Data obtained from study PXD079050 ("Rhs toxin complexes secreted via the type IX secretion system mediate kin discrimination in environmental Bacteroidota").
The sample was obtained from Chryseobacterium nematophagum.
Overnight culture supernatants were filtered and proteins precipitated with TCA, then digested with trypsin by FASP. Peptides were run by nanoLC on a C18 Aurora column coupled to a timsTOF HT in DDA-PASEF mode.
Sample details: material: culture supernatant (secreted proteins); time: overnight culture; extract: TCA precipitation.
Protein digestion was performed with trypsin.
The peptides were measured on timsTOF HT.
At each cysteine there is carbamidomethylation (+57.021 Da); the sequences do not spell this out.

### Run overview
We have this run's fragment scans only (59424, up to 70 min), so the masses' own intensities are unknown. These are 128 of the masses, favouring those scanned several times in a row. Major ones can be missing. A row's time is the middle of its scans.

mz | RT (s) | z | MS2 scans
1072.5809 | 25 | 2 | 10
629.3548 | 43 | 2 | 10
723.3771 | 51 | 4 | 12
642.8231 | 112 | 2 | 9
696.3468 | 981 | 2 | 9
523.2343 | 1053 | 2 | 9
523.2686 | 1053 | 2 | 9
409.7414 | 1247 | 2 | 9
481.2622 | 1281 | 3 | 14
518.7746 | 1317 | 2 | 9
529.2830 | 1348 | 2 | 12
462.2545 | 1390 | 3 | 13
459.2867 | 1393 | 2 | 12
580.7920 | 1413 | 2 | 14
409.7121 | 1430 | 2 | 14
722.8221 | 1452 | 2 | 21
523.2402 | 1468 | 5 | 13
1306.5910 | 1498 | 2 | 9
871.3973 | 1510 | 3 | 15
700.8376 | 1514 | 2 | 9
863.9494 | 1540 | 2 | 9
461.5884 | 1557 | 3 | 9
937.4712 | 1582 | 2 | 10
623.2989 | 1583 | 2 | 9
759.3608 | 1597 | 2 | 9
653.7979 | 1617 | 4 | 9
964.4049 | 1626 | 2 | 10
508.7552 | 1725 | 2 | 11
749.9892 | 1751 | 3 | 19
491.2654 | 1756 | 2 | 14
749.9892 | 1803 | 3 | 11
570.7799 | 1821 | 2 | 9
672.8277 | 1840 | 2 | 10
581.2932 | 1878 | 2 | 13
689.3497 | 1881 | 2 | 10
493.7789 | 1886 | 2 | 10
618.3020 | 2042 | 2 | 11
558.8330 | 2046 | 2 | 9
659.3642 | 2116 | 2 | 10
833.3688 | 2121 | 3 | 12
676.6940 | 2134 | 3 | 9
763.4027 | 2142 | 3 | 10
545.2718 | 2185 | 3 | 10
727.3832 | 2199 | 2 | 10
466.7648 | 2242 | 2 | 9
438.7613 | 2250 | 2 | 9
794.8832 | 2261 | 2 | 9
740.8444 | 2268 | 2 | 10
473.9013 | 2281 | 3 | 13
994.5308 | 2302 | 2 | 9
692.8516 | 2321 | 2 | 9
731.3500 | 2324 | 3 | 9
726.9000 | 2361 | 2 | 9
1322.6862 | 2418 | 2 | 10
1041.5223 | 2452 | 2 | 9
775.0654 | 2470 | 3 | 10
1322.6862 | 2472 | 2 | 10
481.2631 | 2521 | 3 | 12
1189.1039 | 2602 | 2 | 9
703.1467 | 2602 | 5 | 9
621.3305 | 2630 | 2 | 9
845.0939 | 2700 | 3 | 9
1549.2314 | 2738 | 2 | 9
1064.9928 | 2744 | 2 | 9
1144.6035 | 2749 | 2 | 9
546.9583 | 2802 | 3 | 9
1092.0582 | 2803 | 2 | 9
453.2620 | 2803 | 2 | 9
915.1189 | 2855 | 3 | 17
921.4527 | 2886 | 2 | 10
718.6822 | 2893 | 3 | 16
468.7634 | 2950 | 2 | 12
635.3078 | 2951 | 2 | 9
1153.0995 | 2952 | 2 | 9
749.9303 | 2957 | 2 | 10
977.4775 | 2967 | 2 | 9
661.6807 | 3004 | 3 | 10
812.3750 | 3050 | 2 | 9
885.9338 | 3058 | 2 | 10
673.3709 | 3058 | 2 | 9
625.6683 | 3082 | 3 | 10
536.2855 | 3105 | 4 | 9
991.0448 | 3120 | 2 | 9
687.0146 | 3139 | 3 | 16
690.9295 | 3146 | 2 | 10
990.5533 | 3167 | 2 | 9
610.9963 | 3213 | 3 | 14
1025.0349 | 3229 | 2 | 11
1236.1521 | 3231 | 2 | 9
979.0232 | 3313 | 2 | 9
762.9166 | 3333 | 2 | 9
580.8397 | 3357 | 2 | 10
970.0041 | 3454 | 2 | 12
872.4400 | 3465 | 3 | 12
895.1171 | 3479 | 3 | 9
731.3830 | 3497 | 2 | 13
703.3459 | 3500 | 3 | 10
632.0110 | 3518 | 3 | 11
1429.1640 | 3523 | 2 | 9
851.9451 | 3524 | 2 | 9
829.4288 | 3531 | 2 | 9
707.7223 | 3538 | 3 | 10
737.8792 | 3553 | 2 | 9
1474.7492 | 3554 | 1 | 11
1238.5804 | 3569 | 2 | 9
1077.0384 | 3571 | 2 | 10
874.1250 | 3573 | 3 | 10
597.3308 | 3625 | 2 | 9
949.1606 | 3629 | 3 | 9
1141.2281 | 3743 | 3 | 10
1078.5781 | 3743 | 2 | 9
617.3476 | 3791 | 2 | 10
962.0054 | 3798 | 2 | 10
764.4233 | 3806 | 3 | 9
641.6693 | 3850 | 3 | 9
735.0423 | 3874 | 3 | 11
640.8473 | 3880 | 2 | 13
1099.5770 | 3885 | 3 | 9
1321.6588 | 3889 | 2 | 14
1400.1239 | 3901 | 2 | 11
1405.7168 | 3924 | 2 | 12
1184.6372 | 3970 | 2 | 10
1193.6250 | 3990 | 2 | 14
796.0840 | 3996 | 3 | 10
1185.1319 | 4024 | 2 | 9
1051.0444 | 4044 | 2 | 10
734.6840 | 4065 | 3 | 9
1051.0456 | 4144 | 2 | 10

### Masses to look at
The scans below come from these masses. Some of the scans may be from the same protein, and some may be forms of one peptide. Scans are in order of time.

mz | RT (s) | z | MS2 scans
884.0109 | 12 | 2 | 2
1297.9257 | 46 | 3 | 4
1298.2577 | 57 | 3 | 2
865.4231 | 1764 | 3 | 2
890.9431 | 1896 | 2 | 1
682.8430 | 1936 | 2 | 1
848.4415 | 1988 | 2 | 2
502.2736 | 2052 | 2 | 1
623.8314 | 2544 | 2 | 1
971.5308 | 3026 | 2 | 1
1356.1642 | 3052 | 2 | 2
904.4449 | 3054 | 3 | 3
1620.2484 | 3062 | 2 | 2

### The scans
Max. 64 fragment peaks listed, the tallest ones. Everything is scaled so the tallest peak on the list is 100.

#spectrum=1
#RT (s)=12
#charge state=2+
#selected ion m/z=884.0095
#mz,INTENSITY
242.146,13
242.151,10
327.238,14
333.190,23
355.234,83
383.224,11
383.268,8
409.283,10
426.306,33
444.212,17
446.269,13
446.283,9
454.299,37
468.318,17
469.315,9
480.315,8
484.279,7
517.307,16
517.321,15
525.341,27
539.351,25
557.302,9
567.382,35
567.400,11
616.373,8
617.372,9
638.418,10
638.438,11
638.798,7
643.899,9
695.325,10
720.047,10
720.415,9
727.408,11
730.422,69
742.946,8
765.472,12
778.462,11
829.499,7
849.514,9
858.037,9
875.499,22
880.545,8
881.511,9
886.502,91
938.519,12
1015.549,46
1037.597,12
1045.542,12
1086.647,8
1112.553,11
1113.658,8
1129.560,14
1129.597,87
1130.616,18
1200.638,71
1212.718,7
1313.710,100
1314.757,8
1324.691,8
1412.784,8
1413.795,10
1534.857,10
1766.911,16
Matched peaks: y3 +TGR (333.190) | y4 +I (446.269) | y5 +A (517.307) | y6 +V (616.373) | y7 +N (730.422) | y8 +V (829.499) | y9 +G (886.502) | y10 +E (1015.549) | y11 +N (1129.597) | y12 +A (1200.638) | y13 +L (1313.710) | y14 +V (1412.784) | b3 +AVA (242.151) | b4 +L (355.234) | b5 +V (454.299) | b6 +L (567.382) | b7 +A (638.418) | b9 +NE (881.511) | b10 +G (938.519) | b11 +V (1037.597) | y11-NH3 (1112.553) | a4 (327.238) | a5 (426.306) | p-NH3++ (875.499) | y14 isotope (1413.795)
Likeliest peptide: AVALVLANEGVNVAITGR (very strong)

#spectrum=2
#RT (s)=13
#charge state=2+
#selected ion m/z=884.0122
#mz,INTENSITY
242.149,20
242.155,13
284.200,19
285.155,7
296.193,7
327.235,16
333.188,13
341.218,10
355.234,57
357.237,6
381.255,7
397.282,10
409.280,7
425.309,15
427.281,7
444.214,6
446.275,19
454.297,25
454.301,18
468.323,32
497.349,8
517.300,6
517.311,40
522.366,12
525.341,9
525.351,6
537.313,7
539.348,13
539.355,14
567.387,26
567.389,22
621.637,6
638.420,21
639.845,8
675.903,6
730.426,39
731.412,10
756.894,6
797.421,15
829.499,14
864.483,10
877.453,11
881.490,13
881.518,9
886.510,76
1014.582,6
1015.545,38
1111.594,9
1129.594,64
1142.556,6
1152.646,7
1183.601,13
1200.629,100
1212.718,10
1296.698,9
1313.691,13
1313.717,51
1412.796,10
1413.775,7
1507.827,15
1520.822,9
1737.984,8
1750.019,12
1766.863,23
The same precursor as scan 1 and at about the same time. Recurring here: that scan's y7, y8, y9, y10, y11, y12, y13 and y14.
Matched peaks: y3 +TGR (333.188) | y4 +I (446.275) | y5 +A (517.311) | y7 +NV (730.426) | y8 +V (829.499) | y9 +G (886.510) | y10 +E (1015.545) | y11 +N (1129.594) | y12 +A (1200.629) | y13 +L (1313.717) | y14 +V (1412.796) | b3 +AVA (242.149) | b4 +L (355.234) | b5 +V (454.301) | b6 +L (567.387) | b7 +A (638.420) | b9 +NE (881.518) | y11-H2O (1111.594) | y12-NH3 (1183.601) | y13-NH3 (1296.698) | b9-NH3 (864.483) | internal NVA (285.155) | internal ALVL (397.282)
Likeliest peptide: AVALVLANEGVNVAITGR (very strong)

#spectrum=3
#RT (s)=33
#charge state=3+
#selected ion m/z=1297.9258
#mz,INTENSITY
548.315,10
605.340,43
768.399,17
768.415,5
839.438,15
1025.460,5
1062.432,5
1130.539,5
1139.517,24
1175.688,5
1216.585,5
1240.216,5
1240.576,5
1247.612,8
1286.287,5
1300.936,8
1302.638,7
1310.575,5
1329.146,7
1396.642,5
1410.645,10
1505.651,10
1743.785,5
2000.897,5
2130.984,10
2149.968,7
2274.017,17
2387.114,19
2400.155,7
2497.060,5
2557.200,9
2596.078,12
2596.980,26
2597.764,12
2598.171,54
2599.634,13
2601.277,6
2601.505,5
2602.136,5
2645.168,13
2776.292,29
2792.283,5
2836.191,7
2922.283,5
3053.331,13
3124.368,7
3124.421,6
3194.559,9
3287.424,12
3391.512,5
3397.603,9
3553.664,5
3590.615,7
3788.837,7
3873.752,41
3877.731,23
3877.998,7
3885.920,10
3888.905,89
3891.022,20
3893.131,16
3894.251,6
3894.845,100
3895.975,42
Matched peaks: y4 (548.315) | y5 +G (605.340) | y6 +Y (768.399) | y7 +A (839.438) | y10 +NYM (1247.612) | y11 +Y (1410.645) | y14 +EGF (1743.785) | y17 +ASV (2000.897) | y20 +SEG (2274.017) | y21 +I (2387.114) | y23 +GL (2557.200) | b12 (1505.651) | b18++ (1025.460) | b20++ +VE (1139.517) | b23 +GFY (2645.168) | b25 +NY (2922.283) | b26 +M (3053.331) | b27 +A (3124.368) | b28 +Y (3287.424) | b19-H2O (2130.984)
Likeliest peptide: YHYYEYTTDVGLISEGASVEGFYNYMAYGPIYR (strong)

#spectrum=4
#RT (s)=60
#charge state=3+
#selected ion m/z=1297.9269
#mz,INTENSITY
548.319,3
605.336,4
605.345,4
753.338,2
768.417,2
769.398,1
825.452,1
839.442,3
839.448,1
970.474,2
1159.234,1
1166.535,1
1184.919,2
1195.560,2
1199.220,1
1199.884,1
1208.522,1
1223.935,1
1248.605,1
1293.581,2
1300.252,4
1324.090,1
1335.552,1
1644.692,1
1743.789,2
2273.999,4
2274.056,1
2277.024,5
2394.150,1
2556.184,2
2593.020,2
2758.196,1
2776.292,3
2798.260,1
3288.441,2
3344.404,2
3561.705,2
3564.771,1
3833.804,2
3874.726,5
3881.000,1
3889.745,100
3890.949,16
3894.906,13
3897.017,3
Same precursor as scan 3 and at about the same time. Recurring here: that scan's y4, y5, y6, y7, y14 and y20.
Matched peaks: y4 (548.319) | y5 +G (605.345) | y6 +Y (768.417) | y7 +A (839.442) | y8 +M (970.474) | y14 (1743.789) | y20 (2273.999) | b10 (1335.552) | b12++ +GL (753.338) | b29 (3344.404)
Likeliest peptide: YHYYEYTTDVGLISEGASVEGFYNYMAYGPIYR (strong)

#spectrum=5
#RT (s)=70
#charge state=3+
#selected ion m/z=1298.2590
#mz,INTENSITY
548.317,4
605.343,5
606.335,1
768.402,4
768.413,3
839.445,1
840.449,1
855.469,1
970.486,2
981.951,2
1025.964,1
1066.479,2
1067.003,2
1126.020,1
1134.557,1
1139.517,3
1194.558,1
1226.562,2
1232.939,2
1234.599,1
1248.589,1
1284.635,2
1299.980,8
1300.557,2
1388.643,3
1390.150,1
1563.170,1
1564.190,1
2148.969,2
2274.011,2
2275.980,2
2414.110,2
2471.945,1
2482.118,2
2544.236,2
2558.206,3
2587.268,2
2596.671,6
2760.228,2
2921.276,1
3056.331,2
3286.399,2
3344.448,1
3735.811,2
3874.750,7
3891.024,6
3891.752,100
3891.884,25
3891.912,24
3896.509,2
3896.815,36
Compared with scan 4, the neutral mass is about 1.00 Da heavier. Recurring here: scan 4's y4, y5, y6, y7 and y8.
Matched peaks: y4 (548.317) | y5 +G (605.343) | y6 +Y (768.402) | y7 +A (839.445) | y8 +M (970.486) | y10 +N[+0.9840]Y (1248.589) | y21++ (1194.558) | y23 +GL (2558.206) | b17++ (981.951) | b19 +SV (2148.969) | b20++ +E (1139.517) | b22 +GF (2482.118) | b24 +YN[+0.9840] (2760.228) | b27++ +YMA (1563.170)
Likeliest peptide: YHYYEYTTDVGLISEGASVEGFYN[+0.9840]YMAYGPIYR (strong)

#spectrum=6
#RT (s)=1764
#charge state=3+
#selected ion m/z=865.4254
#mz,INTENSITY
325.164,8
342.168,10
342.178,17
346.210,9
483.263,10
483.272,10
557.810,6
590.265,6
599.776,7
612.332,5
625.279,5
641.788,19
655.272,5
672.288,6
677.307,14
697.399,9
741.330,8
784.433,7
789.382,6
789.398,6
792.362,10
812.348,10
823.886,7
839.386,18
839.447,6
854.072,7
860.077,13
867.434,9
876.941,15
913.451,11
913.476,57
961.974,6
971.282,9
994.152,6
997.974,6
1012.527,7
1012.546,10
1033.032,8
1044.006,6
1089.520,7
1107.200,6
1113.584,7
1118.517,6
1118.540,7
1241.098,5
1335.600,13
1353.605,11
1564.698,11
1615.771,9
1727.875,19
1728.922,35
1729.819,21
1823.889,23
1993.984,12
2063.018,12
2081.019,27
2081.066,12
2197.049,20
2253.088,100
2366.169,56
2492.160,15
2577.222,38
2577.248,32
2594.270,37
Matched peaks: y3 +AQK (346.210) | y4 +H (483.263) | y6 +TI (697.399) | y8 +TD (913.476) | y9 +V (1012.546) | y10 +T (1113.584) | y15 (1615.771) | y16++ +H (876.941) | y17 +A (1823.889) | y18++ +V (961.974) | y19 +A (1993.984) | y20 +S (2081.019) | y22 +GD (2253.088) | y23 +L (2366.169) | b3 +NNL (342.178) | b7 (672.288) | b13++ (641.788) | b14 +A (1353.605) | b14++ (677.307) | b15++ +Q (741.330) | y11-H2O++ (612.332) | y20-H2O (2063.018) | y21-H2O++ (1089.520) | y22-NH3++ (1118.517) | b7-NH3 (655.272) | b14-H2O (1335.600) | b16-H2O (1564.698)
Likeliest peptide: NNLGDSAVAHSESAQTVTDTIHAQK (very strong)

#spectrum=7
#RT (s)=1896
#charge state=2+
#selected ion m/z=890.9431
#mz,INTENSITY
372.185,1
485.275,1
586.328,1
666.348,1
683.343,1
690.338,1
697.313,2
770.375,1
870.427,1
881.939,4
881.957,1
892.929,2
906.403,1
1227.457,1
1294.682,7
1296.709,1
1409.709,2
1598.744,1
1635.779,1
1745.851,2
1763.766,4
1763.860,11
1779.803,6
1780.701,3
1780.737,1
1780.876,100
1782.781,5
Matched peaks: no assignments
Likeliest peptide: unassigned

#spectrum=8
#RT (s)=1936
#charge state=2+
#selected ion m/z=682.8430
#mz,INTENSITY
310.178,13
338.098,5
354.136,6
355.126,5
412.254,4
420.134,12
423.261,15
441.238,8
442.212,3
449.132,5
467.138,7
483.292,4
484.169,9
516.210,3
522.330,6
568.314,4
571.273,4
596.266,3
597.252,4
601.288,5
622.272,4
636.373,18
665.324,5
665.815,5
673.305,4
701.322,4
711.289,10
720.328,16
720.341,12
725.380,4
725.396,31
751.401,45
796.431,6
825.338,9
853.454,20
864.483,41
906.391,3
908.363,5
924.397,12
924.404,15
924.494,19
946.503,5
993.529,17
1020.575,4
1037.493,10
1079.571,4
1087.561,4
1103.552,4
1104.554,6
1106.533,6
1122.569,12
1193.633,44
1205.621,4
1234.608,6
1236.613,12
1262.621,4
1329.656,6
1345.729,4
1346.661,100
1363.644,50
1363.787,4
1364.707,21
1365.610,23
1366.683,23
Matched peaks: y2 +YK (310.178) | y3 +I (423.261) | y4 +V (522.330) | y5 +N (636.373) | y6 +D (751.401) | y7 +I (864.483) | y8 +E (993.529) | y9 +E (1122.569) | y10 +N (1236.613) | y9-H2O (1104.554) | b3-NH3 (355.126) | b4-NH3 (484.169) | b5-H2O (596.266) | b5-NH3 (597.252) | b6-H2O (711.289) | b7-H2O (825.338) | b8-H2O (924.404) | b9-H2O (1037.493)
Likeliest peptide: QNEEIDNVIYK (very strong)

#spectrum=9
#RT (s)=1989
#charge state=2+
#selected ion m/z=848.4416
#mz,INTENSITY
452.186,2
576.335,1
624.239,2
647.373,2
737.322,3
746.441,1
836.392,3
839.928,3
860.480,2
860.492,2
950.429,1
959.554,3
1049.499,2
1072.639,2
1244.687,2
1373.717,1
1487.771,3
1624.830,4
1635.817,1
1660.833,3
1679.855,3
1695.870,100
Matched peaks: y6 (576.335) | y7 +A (647.373) | y8 +V (746.441) | y9 +N (860.480) | y10 +V (959.554) | y11 +I (1072.639) | y13 +GD (1244.687) | y14 +E (1373.717) | y15 +N (1487.771) | y16 +H (1624.830) | b4 (452.186) | b6 +GD (624.239) | b7 +I (737.322) | b8 +V (836.392) | b9 +N (950.429) | b10 +V (1049.499) | p-NH3++ (839.928) | p (1695.870)
Likeliest peptide: AHNEGDIVNVASTAGLK (very strong)

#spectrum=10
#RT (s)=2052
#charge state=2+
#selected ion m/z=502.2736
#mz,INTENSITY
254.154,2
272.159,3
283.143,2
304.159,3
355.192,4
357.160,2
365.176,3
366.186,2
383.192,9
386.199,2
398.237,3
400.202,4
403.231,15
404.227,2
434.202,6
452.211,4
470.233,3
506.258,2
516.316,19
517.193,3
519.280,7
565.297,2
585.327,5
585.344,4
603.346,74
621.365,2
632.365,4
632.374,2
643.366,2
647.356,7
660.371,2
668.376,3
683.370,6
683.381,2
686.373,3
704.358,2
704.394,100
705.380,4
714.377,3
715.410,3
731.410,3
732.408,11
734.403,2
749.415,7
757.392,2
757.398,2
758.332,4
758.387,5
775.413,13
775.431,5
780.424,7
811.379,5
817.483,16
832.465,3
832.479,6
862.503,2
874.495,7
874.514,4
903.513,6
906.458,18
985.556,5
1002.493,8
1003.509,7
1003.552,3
Matched peaks: y2 +ER (304.159) | y3 +V (403.231) | y4 +L (516.316) | y5 +S (603.346) | y6 +T (704.394) | y7 +I (817.483) | y8 +G (874.495) | y3-NH3 (386.199) | y5-H2O (585.344) | y6-H2O (686.373) | b4-H2O (383.192) | b5-H2O (470.233) | a3 (272.159)
Likeliest peptide: EGITSLVER (very strong)

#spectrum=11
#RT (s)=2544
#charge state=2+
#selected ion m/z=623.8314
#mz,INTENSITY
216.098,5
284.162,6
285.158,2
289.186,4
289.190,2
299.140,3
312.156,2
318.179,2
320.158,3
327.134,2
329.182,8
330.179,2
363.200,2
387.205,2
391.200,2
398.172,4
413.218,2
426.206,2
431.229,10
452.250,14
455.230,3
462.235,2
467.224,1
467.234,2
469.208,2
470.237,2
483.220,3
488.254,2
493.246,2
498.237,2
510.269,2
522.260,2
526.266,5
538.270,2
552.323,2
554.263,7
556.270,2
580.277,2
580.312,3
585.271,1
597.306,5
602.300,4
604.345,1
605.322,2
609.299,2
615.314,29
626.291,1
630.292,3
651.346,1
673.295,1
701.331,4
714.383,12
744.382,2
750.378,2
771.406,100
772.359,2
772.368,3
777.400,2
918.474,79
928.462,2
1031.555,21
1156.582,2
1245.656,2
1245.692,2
Matched peaks: y3 +AAK (289.186) | y4 +Y (452.250) | y5 +Y (615.314) | y6 +V (714.383) | y7 +G (771.406) | y8 +F (918.474) | y9 +L (1031.555) | b2 +TN (216.098) | b3 +L (329.182) | b3-NH3 (312.156) | b7-H2O (777.400) | internal YY-CO (299.140) | internal LFG (318.179) | internal YY (327.134) | internal YYA (398.172) | internal YYAA (469.208)
Likeliest peptide: TNLFGVYYAAK (very strong)

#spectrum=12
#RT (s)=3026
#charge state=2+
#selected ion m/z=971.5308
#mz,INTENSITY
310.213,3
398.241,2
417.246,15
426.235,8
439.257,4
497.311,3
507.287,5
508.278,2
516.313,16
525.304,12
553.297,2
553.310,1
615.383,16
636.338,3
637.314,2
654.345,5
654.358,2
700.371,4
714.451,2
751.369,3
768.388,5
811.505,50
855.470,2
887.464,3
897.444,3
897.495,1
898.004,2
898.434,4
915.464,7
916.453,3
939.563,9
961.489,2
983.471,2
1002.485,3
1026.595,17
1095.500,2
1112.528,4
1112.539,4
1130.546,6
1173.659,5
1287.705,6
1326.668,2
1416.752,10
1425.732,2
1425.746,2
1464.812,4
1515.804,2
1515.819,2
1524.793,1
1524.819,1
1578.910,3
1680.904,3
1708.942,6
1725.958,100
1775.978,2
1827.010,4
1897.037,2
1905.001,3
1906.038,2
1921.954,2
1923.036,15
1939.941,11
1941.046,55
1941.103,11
Matched peaks: no assignments
Likeliest peptide: unassigned
Some peaks fit a peptide that may have been co-isolated: NTPIVENFSQPVVVRLE, charge 2, m/z 971.02; its peaks: y3 (417.246) | b4 (426.235) | y4 (516.313) | b5 (525.304) | y5 (615.383) | b6 (654.345) | y6 (714.451) | b7 (768.388) | y7 (811.505) | b8 (915.464) | y8 (939.563) | b9 (1002.485) | y9 (1026.595) | b10 (1130.546) | y10 (1173.659) | y11 (1287.705) | b12 (1326.668) | y12 (1416.752) | b13 (1425.732) | y13 (1515.819) | b15 (1680.904) | y15 (1725.958) | y16 (1827.010)

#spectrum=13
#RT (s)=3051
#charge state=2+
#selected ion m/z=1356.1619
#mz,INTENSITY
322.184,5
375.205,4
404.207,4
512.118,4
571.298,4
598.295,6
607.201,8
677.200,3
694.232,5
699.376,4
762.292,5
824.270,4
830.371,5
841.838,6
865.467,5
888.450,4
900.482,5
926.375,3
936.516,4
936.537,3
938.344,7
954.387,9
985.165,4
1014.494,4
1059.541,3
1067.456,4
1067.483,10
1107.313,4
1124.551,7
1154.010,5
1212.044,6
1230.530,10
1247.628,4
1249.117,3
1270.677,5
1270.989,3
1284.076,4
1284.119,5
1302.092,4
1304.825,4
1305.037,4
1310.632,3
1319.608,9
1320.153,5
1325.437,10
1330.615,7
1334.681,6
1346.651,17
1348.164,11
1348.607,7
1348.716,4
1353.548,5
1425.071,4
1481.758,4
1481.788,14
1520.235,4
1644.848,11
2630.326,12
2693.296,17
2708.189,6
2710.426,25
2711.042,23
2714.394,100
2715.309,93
Matched peaks: y7 (900.482) | y11 (1270.677) | y13 +PN (1481.788) | y14 +Y (1644.848) | y19++ (1124.551) | b6 (694.232) | b8 +FI (954.387) | b9 +I (1067.456) | b10 +Y (1230.530) | b6-NH3 (677.200) | b7-NH3 (824.270)
Likeliest peptide: FSDNDDFIIYPNPTTAHQDIFIK (strong)

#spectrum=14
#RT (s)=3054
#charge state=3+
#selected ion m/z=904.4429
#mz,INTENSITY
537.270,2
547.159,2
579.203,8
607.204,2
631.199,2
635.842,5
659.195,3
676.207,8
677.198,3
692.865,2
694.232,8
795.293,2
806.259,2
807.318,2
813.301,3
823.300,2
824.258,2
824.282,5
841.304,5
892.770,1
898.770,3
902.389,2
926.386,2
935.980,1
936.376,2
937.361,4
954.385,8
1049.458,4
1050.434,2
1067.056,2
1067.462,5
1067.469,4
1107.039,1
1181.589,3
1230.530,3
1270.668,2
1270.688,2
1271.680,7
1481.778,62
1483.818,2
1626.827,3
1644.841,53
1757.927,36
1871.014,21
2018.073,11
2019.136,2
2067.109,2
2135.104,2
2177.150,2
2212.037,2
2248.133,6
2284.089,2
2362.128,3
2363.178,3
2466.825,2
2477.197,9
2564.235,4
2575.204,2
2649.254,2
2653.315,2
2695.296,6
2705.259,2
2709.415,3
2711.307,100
Same neutral mass as scan 13, at another charge and at about the same time. Shared peaks include that scan's b6, b8, b9, b10, y11, y13 and y14.
Matched peaks: y11 (1270.688) | y11++ (635.842) | y12++ +N (692.865) | y13 +P (1481.778) | y14 +Y (1644.841) | y15 +I (1757.927) | y16 +I (1871.014) | y17 +F (2018.073) | y18++ +D (1067.056) | y19 +D (2248.133) | y20++ +N (1181.589) | y21 +D (2477.197) | y22 +S (2564.235) | b5 (579.203) | b6 +D (694.232) | b7 +F (841.304) | b8 +I (954.385) | b9 +I (1067.469) | b10 +Y (1230.530) | y14-H2O (1626.827) | b7-NH3 (824.282) | b8-H2O (936.376) | b8-NH3 (937.361) | b9-H2O (1049.458) | b9-NH3 (1050.434) | a7 (813.301) | a8 (926.386) | p-NH3+++ (898.770) | p (2711.307)
Likeliest peptide: FSDNDDFIIYPNPTTAHQDIFIK (very strong)

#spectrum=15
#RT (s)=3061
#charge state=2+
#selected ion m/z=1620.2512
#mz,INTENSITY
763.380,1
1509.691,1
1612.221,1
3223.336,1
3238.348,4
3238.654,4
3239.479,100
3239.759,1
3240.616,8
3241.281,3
Matched peaks: y7 (763.380) | p (3239.479)
Likeliest peptide: LGNINNASTGVWAYAPNYYEDYTGANCLK (weak)

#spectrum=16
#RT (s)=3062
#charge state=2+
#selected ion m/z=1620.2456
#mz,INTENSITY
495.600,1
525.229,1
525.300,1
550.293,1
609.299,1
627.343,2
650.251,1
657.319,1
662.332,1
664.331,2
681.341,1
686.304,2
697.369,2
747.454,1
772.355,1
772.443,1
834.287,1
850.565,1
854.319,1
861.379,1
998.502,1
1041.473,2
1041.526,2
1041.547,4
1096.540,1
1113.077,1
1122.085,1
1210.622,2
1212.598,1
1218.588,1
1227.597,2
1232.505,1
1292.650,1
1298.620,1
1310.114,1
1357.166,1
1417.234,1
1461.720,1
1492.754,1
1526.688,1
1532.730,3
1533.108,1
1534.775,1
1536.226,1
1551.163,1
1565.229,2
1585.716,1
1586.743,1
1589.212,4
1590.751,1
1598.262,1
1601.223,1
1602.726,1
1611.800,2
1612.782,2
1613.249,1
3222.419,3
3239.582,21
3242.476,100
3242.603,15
Matched peaks: y6 (662.332) | y9 +DYT (1041.473) | b7 (697.369) | b11 (1041.526) | b12 +W (1227.597) | b14 +AY (1461.720) | b15 +A (1532.730) | y27-NH3++ (1526.688) | b6-NH3 (609.299) | b16-H2O (1611.800) | b16-NH3 (1612.782)
Likeliest peptide: LGNINNASTGVWAYAPNYYEDYTGANCLK (strong)

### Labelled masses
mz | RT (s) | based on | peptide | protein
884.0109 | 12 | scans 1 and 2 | AVALVLANEGVNVAITGR | 3-ketoacyl-ACP reductase (A0A3M7L9Z1)
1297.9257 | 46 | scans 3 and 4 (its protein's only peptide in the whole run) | YHYYEYTTDVGLISEGASVEGFYNYMAYGPIYR | Uncharacterized protein (A0A3M7LDP6) (rests on one peptide)
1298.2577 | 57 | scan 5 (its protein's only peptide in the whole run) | YHYYEYTTDVGLISEGASVEGFYN[+0.9840]YMAYGPIYR | Uncharacterized protein (A0A3M7LDP6) (rests on one peptide)
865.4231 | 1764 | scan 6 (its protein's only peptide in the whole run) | NNLGDSAVAHSESAQTVTDTIHAQK | Lipoprotein (A0A3M7LDK5) (rests on one peptide)
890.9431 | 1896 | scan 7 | unknown | -
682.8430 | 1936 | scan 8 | QNEEIDNVIYK | T9SS C-terminal target domain-containing protein (A0A3M7L8A7)
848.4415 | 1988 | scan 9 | AHNEGDIVNVASTAGLK | 3-ketoacyl-ACP reductase (A0A3M7L9Z1)
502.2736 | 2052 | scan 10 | EGITSLVER | 3-ketoacyl-ACP reductase (A0A3M7L9Z1)
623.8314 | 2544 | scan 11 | TNLFGVYYAAK | 3-ketoacyl-ACP reductase (A0A3M7L9Z1)
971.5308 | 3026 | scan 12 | unknown | -
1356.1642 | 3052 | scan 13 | FSDNDDFIIYPNPTTAHQDIFIK | T9SS C-terminal target domain-containing protein (A0A3M7L8A7)
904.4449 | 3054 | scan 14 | FSDNDDFIIYPNPTTAHQDIFIK | T9SS C-terminal target domain-containing protein (A0A3M7L8A7)
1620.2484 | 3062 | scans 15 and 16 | LGNINNASTGVWAYAPNYYEDYTGANCLK | T9SS C-terminal target domain-containing protein (A0A3M7L8A7)

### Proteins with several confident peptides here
- Scans 1, 2, 9, 10 and 11: 4 peptides of 3-ketoacyl-ACP reductase (D1632_14825, A0A3M7L9Z1). These scans cover residues 20-37, 71-79, 112-122 and 130-146 of its 237 residues.
- Scans 8, 13, 14 and 16: 3 peptides of T9SS C-terminal target domain-containing protein (D1632_18005, A0A3M7L8A7). These scans cover residues 37-47, 395-423 and 541-563 of its 624 residues. Scan 15 may belong here too.